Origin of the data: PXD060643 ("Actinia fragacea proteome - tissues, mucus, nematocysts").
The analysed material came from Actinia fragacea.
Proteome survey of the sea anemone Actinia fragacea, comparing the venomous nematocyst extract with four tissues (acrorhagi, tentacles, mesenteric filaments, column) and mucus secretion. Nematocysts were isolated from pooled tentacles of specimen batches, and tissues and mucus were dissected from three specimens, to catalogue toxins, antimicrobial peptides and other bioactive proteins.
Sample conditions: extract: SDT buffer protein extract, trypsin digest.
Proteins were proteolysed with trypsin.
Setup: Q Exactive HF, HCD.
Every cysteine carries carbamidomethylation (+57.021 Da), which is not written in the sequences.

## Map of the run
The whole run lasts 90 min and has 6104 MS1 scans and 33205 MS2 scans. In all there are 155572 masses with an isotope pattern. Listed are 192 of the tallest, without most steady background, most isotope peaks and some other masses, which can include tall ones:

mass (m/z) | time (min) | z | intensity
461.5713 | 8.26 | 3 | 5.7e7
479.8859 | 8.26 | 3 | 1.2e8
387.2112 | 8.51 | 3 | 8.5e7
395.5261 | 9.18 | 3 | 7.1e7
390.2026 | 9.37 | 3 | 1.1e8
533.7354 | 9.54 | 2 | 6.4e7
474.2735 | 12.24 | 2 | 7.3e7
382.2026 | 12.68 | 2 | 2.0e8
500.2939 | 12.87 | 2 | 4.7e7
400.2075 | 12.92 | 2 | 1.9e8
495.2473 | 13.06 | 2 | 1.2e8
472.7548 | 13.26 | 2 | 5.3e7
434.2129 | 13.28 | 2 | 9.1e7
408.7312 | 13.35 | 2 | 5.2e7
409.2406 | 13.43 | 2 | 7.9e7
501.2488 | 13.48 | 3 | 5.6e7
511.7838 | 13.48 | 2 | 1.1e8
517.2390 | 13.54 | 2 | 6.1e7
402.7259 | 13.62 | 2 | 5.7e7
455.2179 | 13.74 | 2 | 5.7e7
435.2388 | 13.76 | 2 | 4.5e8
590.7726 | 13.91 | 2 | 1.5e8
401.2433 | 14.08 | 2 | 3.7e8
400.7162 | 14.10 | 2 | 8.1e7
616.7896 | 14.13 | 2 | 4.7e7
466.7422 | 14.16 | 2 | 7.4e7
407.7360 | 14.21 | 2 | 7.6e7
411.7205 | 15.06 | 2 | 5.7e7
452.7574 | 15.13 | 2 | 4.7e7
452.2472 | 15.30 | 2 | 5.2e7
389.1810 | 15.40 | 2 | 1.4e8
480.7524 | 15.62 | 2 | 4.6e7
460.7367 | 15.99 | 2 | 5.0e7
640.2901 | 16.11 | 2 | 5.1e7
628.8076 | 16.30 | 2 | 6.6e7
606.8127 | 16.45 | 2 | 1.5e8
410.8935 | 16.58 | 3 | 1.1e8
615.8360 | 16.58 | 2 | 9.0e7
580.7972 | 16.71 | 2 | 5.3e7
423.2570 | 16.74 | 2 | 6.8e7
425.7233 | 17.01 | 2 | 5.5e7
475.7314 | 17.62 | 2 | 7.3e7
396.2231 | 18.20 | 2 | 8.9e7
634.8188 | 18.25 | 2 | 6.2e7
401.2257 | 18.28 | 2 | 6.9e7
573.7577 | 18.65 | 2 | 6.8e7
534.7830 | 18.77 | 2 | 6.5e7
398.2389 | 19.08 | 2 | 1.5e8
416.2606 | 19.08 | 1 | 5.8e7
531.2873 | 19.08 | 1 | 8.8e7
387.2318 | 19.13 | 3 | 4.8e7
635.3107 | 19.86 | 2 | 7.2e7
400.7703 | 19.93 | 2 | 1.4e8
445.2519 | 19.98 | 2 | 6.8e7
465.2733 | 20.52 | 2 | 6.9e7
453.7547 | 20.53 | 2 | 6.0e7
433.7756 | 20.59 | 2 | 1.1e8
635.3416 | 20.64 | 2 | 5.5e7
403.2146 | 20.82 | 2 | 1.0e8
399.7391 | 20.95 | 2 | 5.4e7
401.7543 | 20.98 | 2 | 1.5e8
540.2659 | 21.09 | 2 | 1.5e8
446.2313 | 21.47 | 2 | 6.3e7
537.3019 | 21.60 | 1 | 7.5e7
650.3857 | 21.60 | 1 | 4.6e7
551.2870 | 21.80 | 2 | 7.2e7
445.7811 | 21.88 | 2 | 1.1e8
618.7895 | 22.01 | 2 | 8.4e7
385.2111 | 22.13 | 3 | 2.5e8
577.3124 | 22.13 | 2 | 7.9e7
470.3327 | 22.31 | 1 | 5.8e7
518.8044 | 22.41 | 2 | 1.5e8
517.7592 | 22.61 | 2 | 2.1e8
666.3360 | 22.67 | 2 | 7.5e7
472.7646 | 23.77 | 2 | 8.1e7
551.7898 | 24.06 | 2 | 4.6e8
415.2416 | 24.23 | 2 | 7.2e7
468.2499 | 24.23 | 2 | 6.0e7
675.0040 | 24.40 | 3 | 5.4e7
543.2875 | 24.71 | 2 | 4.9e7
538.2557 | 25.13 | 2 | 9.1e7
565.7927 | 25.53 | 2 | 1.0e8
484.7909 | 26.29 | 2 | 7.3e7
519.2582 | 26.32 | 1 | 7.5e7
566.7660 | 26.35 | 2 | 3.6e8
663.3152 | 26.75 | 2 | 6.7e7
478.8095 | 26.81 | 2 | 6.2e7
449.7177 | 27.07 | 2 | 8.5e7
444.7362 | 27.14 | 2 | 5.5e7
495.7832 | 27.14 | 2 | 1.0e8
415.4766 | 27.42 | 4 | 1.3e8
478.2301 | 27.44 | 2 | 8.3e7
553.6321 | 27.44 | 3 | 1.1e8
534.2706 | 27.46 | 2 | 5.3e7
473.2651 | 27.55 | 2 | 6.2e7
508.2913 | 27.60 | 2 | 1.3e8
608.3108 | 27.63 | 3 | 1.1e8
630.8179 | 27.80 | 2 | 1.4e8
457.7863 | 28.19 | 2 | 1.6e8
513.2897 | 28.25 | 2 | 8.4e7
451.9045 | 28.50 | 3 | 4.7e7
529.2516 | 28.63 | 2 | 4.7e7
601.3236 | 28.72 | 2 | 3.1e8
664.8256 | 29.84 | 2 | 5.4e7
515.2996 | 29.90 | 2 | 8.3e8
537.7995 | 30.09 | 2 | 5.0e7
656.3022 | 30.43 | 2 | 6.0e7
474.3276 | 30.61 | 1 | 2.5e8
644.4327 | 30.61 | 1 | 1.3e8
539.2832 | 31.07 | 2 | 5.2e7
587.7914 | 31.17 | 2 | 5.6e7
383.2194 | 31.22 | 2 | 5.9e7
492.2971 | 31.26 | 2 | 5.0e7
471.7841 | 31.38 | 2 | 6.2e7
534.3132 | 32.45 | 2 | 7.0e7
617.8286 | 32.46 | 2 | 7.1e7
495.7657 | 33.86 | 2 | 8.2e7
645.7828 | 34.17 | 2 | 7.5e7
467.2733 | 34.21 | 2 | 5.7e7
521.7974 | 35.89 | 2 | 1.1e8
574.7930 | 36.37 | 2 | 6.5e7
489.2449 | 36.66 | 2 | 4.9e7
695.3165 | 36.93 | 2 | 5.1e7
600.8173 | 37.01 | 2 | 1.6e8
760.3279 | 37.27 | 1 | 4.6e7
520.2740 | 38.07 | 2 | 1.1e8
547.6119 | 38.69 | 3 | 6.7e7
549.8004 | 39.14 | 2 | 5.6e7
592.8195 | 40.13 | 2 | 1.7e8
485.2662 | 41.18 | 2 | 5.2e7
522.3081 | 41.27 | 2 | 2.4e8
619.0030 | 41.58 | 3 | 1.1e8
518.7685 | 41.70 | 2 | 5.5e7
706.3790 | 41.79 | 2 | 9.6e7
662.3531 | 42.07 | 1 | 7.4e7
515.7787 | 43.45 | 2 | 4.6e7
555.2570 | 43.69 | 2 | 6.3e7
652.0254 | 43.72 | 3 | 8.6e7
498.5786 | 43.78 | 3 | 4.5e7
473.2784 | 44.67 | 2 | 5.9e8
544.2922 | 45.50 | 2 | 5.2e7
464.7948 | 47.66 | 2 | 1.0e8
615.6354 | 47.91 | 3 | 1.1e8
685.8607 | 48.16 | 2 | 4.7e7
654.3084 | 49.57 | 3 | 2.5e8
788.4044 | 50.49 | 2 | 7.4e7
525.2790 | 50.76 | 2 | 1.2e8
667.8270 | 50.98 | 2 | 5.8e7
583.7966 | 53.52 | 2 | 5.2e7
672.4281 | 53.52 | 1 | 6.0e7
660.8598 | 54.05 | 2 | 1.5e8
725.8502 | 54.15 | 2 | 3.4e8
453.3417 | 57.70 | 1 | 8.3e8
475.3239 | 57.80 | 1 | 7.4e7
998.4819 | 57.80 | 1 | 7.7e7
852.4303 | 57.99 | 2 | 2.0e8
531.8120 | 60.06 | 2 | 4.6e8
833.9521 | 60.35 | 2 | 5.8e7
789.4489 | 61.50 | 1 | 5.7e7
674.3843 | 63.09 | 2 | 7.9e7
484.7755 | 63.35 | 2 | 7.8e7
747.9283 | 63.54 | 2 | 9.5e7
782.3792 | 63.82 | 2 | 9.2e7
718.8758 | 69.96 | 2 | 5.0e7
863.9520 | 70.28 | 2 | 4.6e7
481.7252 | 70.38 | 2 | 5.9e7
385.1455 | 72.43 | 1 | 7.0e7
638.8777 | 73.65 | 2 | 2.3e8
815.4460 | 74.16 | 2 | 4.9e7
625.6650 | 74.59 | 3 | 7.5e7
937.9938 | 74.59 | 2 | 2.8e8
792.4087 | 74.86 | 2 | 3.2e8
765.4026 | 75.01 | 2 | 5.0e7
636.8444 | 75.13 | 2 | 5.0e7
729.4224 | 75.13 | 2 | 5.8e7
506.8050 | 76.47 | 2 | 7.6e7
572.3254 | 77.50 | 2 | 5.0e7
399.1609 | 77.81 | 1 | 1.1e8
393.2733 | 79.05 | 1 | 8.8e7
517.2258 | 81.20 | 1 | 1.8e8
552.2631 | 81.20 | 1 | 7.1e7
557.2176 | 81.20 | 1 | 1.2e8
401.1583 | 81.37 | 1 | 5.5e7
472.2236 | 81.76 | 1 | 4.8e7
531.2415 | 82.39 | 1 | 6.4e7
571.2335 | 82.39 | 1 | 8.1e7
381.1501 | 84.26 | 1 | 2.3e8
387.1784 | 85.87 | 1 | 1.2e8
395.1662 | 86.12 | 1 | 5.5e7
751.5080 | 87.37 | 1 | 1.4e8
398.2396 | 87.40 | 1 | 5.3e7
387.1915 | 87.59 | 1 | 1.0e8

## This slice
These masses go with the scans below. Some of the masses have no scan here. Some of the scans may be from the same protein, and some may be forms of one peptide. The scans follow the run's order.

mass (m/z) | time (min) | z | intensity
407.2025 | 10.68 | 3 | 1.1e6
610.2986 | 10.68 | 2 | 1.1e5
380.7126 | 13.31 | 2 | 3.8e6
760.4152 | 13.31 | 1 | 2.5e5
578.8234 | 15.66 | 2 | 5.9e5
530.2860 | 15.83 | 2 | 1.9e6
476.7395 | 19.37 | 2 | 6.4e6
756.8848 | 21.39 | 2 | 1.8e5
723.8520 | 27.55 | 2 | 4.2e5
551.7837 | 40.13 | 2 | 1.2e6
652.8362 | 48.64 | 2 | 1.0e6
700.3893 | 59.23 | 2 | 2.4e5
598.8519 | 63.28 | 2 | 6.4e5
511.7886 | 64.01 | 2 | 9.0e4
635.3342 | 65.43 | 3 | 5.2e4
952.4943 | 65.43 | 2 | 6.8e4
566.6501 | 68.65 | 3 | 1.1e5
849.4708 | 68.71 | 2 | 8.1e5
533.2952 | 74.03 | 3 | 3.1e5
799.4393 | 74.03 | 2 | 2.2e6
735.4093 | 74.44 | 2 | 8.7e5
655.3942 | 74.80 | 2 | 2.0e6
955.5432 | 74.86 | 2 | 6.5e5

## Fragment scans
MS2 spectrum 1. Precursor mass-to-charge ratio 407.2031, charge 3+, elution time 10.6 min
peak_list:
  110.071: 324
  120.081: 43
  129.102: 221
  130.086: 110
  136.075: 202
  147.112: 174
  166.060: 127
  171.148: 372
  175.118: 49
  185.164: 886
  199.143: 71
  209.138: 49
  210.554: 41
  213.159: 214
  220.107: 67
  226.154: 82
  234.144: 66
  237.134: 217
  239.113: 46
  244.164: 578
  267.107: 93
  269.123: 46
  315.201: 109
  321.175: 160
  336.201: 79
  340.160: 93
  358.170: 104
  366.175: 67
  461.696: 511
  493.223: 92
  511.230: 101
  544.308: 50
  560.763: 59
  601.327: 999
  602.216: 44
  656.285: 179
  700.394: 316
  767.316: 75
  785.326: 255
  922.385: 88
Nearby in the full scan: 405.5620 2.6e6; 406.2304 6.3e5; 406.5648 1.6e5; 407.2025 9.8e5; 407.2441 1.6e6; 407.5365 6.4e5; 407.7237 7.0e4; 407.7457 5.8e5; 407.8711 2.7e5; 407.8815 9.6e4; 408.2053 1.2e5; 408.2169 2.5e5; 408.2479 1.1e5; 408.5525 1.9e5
Peptide matches:
- VVVHEYGDSSK (prob. 0.99)
Protein: Uncharacterized protein LOC116307088 (LOC116307088, A0A6P8J0U0, Actinia tenebrosa)
Matched peaks: H immonium (110.071); y1-H2O (129.102); y1-NH3 (130.086); Y immonium (136.075); y1 (147.112); a2 (171.148); b2 (199.143); y2 (234.144); y3 (321.175); int VVH (336.201); int VHE (366.175); y8 2+ (461.696); y5 (493.223); y9 2+ (511.230); y10 2+ (560.763); y6 (656.285); y7-H2O (767.316); y7 (785.326); y8 (922.385)

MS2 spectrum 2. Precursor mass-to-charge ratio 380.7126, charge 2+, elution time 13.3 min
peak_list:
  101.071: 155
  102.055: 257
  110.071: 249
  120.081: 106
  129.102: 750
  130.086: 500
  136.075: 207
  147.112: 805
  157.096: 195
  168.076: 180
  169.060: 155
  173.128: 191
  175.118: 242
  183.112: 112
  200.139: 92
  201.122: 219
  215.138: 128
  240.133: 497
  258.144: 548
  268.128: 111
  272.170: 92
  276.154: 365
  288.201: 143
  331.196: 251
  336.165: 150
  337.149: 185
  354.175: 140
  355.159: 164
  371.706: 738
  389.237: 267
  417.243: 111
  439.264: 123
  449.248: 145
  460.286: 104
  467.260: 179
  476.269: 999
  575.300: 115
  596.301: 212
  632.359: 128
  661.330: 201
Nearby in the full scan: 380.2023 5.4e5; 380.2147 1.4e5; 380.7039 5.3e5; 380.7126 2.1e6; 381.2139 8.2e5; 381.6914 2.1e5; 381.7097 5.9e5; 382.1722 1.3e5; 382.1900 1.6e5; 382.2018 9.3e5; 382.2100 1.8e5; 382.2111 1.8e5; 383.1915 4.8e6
Peptide matches:
- QGVSLEK (prob. 0.99)
Protein: Uncharacterized protein LOC116307088 (LOC116307088, A0A6P8J0U0, Actinia tenebrosa)
Matched peaks: a1 (101.071); E immonium (102.055); y1-H2O (129.102); y1-NH3 (130.086); y1 (147.112); int GV (157.096); b2-H2O (168.076); b2-NH3 (169.060); int SL-CO (173.128); int SL-H2O (183.112); int SL (201.122); y2-H2O (258.144); b3-NH3 (268.128); y2 (276.154); b4-H2O (354.175); b4-NH3 (355.159); p-H2O 2+ (371.706); y3 (389.237); b5-H2O (467.260); y4 (476.269); b6-H2O (596.301); y6 (632.359)

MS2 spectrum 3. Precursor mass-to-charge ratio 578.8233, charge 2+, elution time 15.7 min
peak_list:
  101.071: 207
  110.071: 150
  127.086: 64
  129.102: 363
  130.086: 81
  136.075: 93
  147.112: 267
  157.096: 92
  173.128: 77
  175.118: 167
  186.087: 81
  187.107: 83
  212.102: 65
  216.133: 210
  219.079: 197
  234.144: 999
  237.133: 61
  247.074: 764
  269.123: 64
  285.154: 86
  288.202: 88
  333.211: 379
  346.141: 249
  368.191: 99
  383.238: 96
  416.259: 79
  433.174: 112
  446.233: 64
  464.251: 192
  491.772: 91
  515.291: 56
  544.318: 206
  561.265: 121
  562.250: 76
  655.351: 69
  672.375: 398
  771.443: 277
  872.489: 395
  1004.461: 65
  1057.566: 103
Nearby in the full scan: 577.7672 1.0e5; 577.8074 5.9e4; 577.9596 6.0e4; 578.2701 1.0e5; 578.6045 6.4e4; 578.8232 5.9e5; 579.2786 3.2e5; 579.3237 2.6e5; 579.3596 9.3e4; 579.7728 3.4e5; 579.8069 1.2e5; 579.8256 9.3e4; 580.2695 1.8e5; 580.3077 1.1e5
Peptide matches:
- VGQTVQQQIR (prob. 0.99)
Protein: Dynein axonemal heavy chain 7 (LOC116286870, A0A6P8H0V9, Actinia tenebrosa)
Matched peaks: Q immonium (101.071); a2 (129.102); b2 (157.096); y1 (175.118); b3 (285.154); y2 (288.202); b4-H2O (368.191); y3 (416.259); y8-H2O 2+ (491.772); y4 (544.318); y5-NH3 (655.351); y5 (672.375); y6 (771.443); y7 (872.489); y9 (1057.566)

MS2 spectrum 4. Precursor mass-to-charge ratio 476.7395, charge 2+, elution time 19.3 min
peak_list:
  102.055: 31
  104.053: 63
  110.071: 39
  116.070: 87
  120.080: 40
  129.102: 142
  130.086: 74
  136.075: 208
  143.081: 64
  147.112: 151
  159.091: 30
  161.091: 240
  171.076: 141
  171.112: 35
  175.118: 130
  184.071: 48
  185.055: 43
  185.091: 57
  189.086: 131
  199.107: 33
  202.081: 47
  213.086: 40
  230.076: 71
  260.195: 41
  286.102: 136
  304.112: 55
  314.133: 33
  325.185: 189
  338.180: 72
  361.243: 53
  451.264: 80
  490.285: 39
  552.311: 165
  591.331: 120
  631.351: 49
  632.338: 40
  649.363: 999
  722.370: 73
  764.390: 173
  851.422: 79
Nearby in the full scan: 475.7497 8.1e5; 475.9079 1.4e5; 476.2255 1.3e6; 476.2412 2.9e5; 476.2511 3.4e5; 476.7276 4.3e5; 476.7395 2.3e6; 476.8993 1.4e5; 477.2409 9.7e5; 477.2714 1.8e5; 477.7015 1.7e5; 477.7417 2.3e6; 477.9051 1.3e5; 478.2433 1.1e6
Peptide matches:
- TSDPTLYR (prob. 0.99)
Protein: Uncharacterized protein LOC116307088 (LOC116307088, A0A6P8J0U0, Actinia tenebrosa)
Matched peaks: Y immonium (136.075); a2 (161.091); b2-H2O (171.076); int PT-CO (171.112); y1 (175.118); int DP-CO (185.091); b2 (189.086); int PT (199.107); int DP (213.086); b3-H2O (286.102); b3 (304.112); int DPT (314.133); y5 2+ (325.185); y2 (338.180); y3 (451.264); y4 (552.311); y5-H2O (631.351); y5-NH3 (632.338); y5 (649.363); y6 (764.390); y7 (851.422)

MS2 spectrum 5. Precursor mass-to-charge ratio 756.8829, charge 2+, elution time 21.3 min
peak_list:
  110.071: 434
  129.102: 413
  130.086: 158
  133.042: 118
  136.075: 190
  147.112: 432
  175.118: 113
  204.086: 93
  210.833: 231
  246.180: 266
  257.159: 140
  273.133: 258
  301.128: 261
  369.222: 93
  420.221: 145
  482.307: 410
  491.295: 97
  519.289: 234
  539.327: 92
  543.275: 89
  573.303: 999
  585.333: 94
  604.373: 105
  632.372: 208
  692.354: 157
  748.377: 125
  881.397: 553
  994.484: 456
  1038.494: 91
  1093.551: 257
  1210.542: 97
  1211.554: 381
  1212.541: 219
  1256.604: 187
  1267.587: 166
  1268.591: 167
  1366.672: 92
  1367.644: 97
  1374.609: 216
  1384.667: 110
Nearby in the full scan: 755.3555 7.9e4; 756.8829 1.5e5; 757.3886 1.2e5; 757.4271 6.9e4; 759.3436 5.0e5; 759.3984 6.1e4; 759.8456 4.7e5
Peptide matches:
- KGAYVIGTCSTEVK (prob. 0.90)
Protein: Uncharacterized protein LOC116307088 (LOC116307088, A0A6P8J0U0, Actinia tenebrosa)
Matched peaks: y1-H2O (129.102); y1-NH3 (130.086); C(cam) immonium (133.042); Y immonium (136.075); y1 (147.112); y2 (246.180); b3 (257.159); b4 (420.221); a5 (491.295); b5 (519.289); a6 (604.373); b6 (632.372); p-NH3 2+ (748.377); y8 (881.397); y9 (994.484); y10 (1093.551); y11 (1256.604); b12 (1267.587); b12 isotope (1268.591); b13 (1366.672); y13-NH3 (1367.644); y13 (1384.667)

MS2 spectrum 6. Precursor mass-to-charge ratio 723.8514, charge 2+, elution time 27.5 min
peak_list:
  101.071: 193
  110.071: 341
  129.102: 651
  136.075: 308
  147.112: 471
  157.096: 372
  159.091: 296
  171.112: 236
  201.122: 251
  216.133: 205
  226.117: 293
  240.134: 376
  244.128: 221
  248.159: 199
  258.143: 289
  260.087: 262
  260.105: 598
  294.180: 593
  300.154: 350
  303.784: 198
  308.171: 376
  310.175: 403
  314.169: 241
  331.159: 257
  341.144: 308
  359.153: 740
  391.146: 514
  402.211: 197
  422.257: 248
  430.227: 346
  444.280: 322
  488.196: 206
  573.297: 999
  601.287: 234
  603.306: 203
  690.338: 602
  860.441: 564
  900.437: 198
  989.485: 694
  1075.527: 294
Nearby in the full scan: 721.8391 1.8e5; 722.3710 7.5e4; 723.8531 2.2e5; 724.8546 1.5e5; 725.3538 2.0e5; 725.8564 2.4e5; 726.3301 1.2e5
Peptide matches:
- VGSDVEGISKGDNVA (prob. 0.99)
Protein: Uncharacterized protein LOC116307088 (LOC116307088, A0A6P8J0U0, Actinia tenebrosa)
Matched peaks: a2 (129.102); b2 (157.096); y2-H2O (171.112); a3 (216.133); b3-H2O (226.117); int GIS-H2O (240.134); b3 (244.128); int GIS (258.143); int GSD (260.087); int EGI (300.154); a4 (331.159); b4-H2O (341.144); b4 (359.153); y8 2+ (402.211); y6 (603.306); y7 (690.338); y9 (860.441); y10 (989.485)

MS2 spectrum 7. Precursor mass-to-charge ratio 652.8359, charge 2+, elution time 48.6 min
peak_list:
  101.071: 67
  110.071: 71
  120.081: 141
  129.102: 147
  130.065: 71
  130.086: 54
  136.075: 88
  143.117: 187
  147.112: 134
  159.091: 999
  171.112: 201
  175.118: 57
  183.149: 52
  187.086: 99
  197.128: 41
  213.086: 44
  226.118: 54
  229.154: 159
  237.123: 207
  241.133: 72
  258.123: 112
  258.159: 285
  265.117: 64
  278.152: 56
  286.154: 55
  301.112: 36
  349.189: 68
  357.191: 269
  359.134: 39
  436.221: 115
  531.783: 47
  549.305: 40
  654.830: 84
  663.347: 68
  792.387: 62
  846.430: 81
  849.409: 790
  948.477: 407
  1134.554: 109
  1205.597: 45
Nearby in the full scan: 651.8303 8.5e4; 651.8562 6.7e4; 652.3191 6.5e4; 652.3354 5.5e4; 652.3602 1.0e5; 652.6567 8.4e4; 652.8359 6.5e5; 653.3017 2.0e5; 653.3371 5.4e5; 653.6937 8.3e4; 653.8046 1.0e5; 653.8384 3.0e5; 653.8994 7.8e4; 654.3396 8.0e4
Peptide matches:
- VAWVGENLSAMK (prob. 0.99)
Protein: Coactosin-like protein (LOC116289870, A0A6P8HC14, Actinia tenebrosa)
Matched peaks: y1-H2O (129.102); y1-NH3 (130.086); a2 (143.117); y1 (147.112); W immonium (159.091); b2 (171.112); int AW (258.123); int WV-CO (258.159); y2 (278.152); int WV (286.154); int GEN (301.112); y3 (349.189); b3 (357.191); y4 (436.221); y5 (549.305); y6 (663.347); y7 (792.387); y8 (849.409); y9 (948.477); y10 (1134.554); y11 (1205.597)

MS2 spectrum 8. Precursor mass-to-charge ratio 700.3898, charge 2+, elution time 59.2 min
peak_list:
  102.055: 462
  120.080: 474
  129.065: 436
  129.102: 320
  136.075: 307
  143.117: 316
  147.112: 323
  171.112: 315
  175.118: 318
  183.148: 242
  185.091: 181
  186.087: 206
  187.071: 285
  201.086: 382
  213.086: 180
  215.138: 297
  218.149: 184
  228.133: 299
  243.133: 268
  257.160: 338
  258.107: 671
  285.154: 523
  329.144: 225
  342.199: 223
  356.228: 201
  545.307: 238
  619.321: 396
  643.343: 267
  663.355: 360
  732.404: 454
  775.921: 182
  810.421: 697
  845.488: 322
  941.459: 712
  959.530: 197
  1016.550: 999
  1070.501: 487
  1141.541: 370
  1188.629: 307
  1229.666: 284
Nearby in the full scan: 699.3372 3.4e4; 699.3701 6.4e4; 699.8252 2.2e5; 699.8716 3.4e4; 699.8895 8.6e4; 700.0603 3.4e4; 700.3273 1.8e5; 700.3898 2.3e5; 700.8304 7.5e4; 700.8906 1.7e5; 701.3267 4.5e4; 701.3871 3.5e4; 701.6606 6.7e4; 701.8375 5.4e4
Peptide matches:
- VAGGVGNLLCQLAK (prob. 0.99)
Protein: Uncharacterized protein LOC116307088 (LOC116307088, A0A6P8J0U0, Actinia tenebrosa)
Matched peaks: y1-H2O (129.102); a2 (143.117); y1 (147.112); b2 (171.112); int AGG (186.087); y2 (218.149); b3 (228.133); a4 (257.160); b4 (285.154); y5 (619.321); y6 (732.404); y7 (845.488); y8 (959.530); y9 (1016.550); y12 (1229.666)

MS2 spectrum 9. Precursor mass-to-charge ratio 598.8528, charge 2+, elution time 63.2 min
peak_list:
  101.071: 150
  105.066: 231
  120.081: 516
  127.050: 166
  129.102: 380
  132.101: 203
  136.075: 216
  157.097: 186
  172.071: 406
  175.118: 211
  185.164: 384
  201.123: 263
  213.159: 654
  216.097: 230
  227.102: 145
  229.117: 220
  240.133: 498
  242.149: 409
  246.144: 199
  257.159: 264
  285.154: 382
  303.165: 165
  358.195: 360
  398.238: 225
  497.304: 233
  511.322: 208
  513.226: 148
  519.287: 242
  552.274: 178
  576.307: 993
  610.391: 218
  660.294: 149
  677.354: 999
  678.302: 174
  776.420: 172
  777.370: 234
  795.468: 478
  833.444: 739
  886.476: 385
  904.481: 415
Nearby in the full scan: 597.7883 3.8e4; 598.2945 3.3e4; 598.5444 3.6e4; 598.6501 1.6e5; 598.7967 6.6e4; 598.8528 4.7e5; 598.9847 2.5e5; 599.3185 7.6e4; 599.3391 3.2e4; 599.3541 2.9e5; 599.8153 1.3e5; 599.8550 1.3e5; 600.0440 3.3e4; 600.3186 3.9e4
Peptide matches:
- VLIQGVAGGVGNL (prob. 0.99)
Protein: Uncharacterized protein LOC116307088 (LOC116307088, A0A6P8J0U0, Actinia tenebrosa)
Matched peaks: Q immonium (101.071); y1 (132.101); a2 (185.164); b2 (213.159); y2-NH3 (229.117); y2 (246.144); y3-H2O (285.154); y3 (303.165); int IQGV (398.238); b5 (511.322); b6 (610.391); b9 (795.468)

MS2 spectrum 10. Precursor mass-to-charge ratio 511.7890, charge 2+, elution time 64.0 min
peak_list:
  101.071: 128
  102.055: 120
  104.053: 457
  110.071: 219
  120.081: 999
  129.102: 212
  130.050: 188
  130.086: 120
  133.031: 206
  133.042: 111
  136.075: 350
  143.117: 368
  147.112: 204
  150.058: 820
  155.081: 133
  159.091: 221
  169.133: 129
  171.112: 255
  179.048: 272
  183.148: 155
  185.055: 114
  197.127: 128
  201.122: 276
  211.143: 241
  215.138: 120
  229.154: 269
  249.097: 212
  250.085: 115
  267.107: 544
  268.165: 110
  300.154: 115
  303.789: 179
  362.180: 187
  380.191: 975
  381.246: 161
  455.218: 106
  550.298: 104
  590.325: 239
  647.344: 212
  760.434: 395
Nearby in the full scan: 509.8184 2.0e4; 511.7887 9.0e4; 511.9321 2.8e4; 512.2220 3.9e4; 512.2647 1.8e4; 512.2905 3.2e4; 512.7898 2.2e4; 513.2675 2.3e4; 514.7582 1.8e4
Peptide matches:
- EHIPLIGIM (prob. 0.99)
Protein: Dynein axonemal heavy chain 7 (LOC116286870, A0A6P8H0V9, Actinia tenebrosa)
Matched peaks: a1 (102.055); M immonium (104.053); H immonium (110.071); y1 (150.058); b2-H2O (249.097); b2 (267.107); b3-H2O (362.180); b3 (380.191); int PLIG (381.246); b5 (590.325); b7 (760.434)

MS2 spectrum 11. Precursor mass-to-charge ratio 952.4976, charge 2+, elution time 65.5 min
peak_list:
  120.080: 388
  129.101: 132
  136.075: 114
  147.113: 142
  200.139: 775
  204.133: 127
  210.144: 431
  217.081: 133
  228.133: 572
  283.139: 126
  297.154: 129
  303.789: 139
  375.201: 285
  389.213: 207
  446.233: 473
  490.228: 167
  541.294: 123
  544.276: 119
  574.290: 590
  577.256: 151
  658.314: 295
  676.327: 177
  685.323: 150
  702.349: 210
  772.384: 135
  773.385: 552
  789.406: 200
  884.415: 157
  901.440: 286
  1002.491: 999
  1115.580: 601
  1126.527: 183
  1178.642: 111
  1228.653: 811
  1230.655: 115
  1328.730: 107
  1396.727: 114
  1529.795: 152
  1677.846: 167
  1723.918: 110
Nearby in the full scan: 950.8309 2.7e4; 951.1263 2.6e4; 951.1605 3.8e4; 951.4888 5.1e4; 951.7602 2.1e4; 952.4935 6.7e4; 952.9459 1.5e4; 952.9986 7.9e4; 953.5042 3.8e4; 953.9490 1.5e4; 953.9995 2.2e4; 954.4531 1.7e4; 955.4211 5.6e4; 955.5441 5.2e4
Peptide matches:
- NLFDSVLLTQAQGAGGGAGK (prob. 0.99)
Protein: Dynein axonemal heavy chain 7 (LOC116286870, A0A6P8H0V9, Actinia tenebrosa)
Matched peaks: F immonium (120.080); y1-H2O (129.101); y1 (147.113); a2 (200.139); y2 (204.133); b2 (228.133); b3 (375.201); y5 (389.213); y6 (446.233); b4 (490.228); y8 (574.290); b5 (577.256); b6-H2O (658.314); b6 (676.327); y9-NH3 (685.323); y9 (702.349); b7-NH3 (772.384); y10 (773.385); b7 (789.406); y11-NH3 (884.415); y11 (901.440); y12 (1002.491); y13 (1115.580); y14 (1228.653); y17 (1529.795)

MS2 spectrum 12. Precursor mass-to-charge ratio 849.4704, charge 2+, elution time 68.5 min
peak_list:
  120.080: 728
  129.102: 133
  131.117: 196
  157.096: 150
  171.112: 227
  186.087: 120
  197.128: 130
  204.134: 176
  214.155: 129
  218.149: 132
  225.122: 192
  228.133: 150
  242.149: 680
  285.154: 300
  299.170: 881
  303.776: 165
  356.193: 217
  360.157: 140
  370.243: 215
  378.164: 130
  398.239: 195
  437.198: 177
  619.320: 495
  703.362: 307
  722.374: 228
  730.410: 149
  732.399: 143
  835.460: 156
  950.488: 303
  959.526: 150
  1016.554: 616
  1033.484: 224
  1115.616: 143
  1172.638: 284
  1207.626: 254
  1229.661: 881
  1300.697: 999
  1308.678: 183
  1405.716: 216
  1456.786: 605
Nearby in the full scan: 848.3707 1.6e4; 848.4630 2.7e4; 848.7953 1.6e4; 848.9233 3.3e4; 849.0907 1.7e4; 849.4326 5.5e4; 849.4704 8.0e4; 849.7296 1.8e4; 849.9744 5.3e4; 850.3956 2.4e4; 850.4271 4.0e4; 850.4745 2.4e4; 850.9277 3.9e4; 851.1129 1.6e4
Compared with scan 8, this peptide measures about 298.16 Da heavier. Recurring here: scan 8's y2, y5, y6, y8, y9 and y12.
Peptide matches:
- IQGVAGGVGNLLCQLAK (prob. 0.99)
Protein: Uncharacterized protein LOC116307088 (LOC116307088, A0A6P8J0U0, Actinia tenebrosa)
Matched peaks: y1-H2O (129.102); int GV (157.096); int VA (171.112); int QG (186.087); a2 (214.155); y2 (218.149); b2-NH3 (225.122); int NL (228.133); b2 (242.149); int QGV (285.154); b3 (299.170); int QGVA (356.193); a4 (370.243); b4 (398.239); y5 (619.320); b9-NH3 (722.374); y6 (732.399); y8 (959.526); y9 (1016.554); y10 (1115.616); y11 (1172.638); y12 (1229.661); y13 (1300.697); y15 (1456.786)

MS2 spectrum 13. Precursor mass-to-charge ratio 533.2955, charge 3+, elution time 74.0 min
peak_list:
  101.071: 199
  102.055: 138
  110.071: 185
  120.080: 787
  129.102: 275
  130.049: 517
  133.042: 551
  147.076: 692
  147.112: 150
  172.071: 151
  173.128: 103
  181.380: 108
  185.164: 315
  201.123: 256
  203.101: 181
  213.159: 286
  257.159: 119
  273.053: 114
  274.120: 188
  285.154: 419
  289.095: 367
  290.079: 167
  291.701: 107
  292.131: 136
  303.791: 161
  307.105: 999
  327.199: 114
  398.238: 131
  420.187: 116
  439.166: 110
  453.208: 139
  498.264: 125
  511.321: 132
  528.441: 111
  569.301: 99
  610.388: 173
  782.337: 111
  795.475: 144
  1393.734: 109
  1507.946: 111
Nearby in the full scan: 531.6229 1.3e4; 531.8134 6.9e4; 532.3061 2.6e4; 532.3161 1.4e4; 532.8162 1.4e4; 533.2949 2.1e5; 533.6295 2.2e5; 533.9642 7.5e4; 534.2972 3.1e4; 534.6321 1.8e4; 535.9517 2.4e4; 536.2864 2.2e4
Relative to scan 9, this peptide measures about 401.17 Da heavier. The peaks in common include that scan's b2, b5, b6 and b9.
Peptide matches:
- VLIQGVAGGVGNLLCQ (prob. 0.90)
Protein: Uncharacterized protein LOC116307088 (LOC116307088, A0A6P8J0U0, Actinia tenebrosa)
Matched peaks: Q immonium (101.071); y1-NH3 (130.049); C(cam) immonium (133.042); y1 (147.076); a2 (185.164); b2 (213.159); int QGV (285.154); y2-H2O (289.095); y2-NH3 (290.079); y2 (307.105); int IQGV (398.238); y3 (420.187); b5 (511.321); b6 (610.388); b9 (795.475)

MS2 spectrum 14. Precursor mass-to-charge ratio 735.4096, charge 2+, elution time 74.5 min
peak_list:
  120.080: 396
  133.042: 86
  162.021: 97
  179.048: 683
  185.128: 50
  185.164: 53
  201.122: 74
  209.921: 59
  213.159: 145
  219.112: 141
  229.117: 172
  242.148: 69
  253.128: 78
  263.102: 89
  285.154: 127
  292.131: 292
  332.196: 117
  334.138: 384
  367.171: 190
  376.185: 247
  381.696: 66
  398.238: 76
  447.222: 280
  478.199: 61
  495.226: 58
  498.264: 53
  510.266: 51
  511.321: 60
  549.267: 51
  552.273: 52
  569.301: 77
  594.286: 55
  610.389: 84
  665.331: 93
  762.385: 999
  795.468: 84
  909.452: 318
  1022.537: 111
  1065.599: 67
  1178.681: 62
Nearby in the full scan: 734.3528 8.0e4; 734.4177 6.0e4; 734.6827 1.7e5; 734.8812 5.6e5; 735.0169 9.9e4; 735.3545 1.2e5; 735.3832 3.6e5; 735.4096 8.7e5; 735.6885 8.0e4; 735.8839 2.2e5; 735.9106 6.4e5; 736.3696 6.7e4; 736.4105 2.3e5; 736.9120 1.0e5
Against scan 13, the neutral mass is about 128.06 Da lighter. Recurring here: that scan's b2, b5, b6 and b9. Moved by the same mass: that scan's y2 to 179.048 (y1 here), y3 to 292.131 (y2 here).
Peptide matches:
- VLIQGVAGGVGNLLC (prob. 0.99)
Protein: Uncharacterized protein LOC116307088 (LOC116307088, A0A6P8J0U0, Actinia tenebrosa)
Matched peaks: C(cam) immonium (133.042); y1 (179.048); a2 (185.164); b2 (213.159); int QGV (285.154); y2 (292.131); int IQGV (398.238); b5 (511.321); b6 (610.389); b9 (795.468); b12 (1065.599); b13 (1178.681)

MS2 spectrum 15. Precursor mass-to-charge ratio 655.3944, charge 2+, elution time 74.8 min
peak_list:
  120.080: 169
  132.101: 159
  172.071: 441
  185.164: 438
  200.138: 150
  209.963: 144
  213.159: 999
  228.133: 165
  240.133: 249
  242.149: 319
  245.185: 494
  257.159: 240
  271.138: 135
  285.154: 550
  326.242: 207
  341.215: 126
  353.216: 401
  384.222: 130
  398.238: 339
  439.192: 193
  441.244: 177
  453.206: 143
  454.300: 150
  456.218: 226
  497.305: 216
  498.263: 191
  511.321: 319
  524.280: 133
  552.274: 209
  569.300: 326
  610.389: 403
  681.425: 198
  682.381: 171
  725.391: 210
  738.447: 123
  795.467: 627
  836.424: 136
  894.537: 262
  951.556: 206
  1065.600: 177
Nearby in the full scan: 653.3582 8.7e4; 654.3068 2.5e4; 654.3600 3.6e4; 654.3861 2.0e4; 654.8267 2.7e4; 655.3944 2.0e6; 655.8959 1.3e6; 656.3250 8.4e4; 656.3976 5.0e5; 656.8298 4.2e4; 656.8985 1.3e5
Compared with scan 9, the neutral mass is about 113.08 Da heavier. Recurring here: scan 9's b2, b5, b6, b9 and y1.
Peptide matches:
- VLIQGVAGGVGNLL (prob. 0.99)
Protein: Uncharacterized protein LOC116307088 (LOC116307088, A0A6P8J0U0, Actinia tenebrosa)
Matched peaks: y1 (132.101); int GN (172.071); a2 (185.164); int NL-CO (200.138); b2 (213.159); int NL (228.133); int IQ (242.149); y2 (245.185); int VGN (271.138); int QGV (285.154); b3 (326.242); y3-H2O (341.215); int VGNL (384.222); y4-H2O (398.238); b4 (454.300); b5 (511.321); b6 (610.389); b7 (681.425); b8 (738.447); b9 (795.467); b10 (894.537); b11 (951.556); b12 (1065.600)

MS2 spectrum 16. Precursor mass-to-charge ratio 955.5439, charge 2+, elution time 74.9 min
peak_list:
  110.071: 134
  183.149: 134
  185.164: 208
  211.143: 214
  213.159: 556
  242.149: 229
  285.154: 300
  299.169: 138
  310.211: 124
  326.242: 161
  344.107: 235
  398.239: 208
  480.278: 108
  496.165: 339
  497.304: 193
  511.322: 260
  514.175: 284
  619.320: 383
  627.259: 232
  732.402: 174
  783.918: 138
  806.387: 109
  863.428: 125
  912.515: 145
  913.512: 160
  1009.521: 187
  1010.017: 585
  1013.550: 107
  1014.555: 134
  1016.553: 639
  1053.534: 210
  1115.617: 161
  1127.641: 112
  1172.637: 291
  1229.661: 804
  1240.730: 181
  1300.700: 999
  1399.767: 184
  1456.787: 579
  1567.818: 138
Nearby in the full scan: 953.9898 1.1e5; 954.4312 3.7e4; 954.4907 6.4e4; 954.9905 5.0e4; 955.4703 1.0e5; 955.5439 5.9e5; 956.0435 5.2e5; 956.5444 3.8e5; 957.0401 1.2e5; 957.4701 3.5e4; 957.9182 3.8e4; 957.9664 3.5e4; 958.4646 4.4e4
Against scan 12, the neutral mass is about 212.15 Da heavier. Recurring here: scan 12's y5, y6, y9, y10, y11, y12, y13 and y15. Shifted by that mass: that scan's b3 to 511.322 (b5 here).
Peptide matches:
- VLIQGVAGGVGNLLCQLAK (prob. 0.99)
Protein: Uncharacterized protein LOC116307088 (LOC116307088, A0A6P8J0U0, Actinia tenebrosa)
Matched peaks: a2 (185.164); b2 (213.159); int IQ (242.149); int QGV (285.154); int IQG (299.169); b3 (326.242); int IQGV (398.239); b5 (511.322); y5 (619.320); y6 (732.402); y9 (1016.553); y10 (1115.617); y11 (1172.637); y12 (1229.661); y13 (1300.700); y14 (1399.767); y15 (1456.787); y16-NH3 (1567.818)

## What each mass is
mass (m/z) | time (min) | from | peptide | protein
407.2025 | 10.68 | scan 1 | VVVHEYGDSSK | Uncharacterized protein LOC116307088 (A0A6P8J0U0)
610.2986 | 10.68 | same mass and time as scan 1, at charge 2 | VVVHEYGDSSK | Uncharacterized protein LOC116307088 (A0A6P8J0U0)
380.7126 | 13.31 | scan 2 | QGVSLEK | Uncharacterized protein LOC116307088 (A0A6P8J0U0)
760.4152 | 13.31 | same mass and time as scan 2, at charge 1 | QGVSLEK | Uncharacterized protein LOC116307088 (A0A6P8J0U0)
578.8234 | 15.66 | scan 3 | VGQTVQQQIR | Dynein axonemal heavy chain 7 (A0A6P8H0V9)
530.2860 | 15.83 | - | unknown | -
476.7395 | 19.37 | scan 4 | TSDPTLYR | Uncharacterized protein LOC116307088 (A0A6P8J0U0)
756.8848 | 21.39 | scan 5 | KGAYVIGTCSTEVK | Uncharacterized protein LOC116307088 (A0A6P8J0U0)
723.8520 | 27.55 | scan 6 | VGSDVEGISKGDNVA | Uncharacterized protein LOC116307088 (A0A6P8J0U0)
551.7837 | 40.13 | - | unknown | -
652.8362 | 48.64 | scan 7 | VAWVGENLSAMK | Coactosin-like protein (A0A6P8HC14)
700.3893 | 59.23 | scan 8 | VAGGVGNLLCQLAK | Uncharacterized protein LOC116307088 (A0A6P8J0U0)
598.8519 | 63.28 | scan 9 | VLIQGVAGGVGNL | Uncharacterized protein LOC116307088 (A0A6P8J0U0)
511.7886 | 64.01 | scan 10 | EHIPLIGIM | Dynein axonemal heavy chain 7 (A0A6P8H0V9)
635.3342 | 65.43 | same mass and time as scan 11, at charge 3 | NLFDSVLLTQAQGAGGGAGK | Dynein axonemal heavy chain 7 (A0A6P8H0V9)
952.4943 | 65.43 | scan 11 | NLFDSVLLTQAQGAGGGAGK | Dynein axonemal heavy chain 7 (A0A6P8H0V9)
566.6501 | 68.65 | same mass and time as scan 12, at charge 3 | IQGVAGGVGNLLCQLAK | Uncharacterized protein LOC116307088 (A0A6P8J0U0)
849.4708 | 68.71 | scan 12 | IQGVAGGVGNLLCQLAK | Uncharacterized protein LOC116307088 (A0A6P8J0U0)
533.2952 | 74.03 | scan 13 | VLIQGVAGGVGNLLCQ | Uncharacterized protein LOC116307088 (A0A6P8J0U0)
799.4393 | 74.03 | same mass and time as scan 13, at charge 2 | VLIQGVAGGVGNLLCQ | Uncharacterized protein LOC116307088 (A0A6P8J0U0)
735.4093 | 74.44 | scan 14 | VLIQGVAGGVGNLLC | Uncharacterized protein LOC116307088 (A0A6P8J0U0)
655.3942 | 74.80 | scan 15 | VLIQGVAGGVGNLL | Uncharacterized protein LOC116307088 (A0A6P8J0U0)
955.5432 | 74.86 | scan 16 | VLIQGVAGGVGNLLCQLAK | Uncharacterized protein LOC116307088 (A0A6P8J0U0)

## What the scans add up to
- Scans 1, 2, 4, 5, 6, 8, 9, 12, 13, 14, 15 and 16: 12 peptides of Uncharacterized protein LOC116307088 (LOC116307088, A0A6P8J0U0, Actinia tenebrosa). These scans cover residues 34-44, 102-116, 141-147, 174-192, 194-207 and 299-306 of its 354 residues.
- Scans 3, 10 and 11: 3 peptides of Dynein axonemal heavy chain 7 (LOC116286870, A0A6P8H0V9, Actinia tenebrosa). These scans cover residues 772-781, 785-793 and 3661-3680 of its 3961 residues.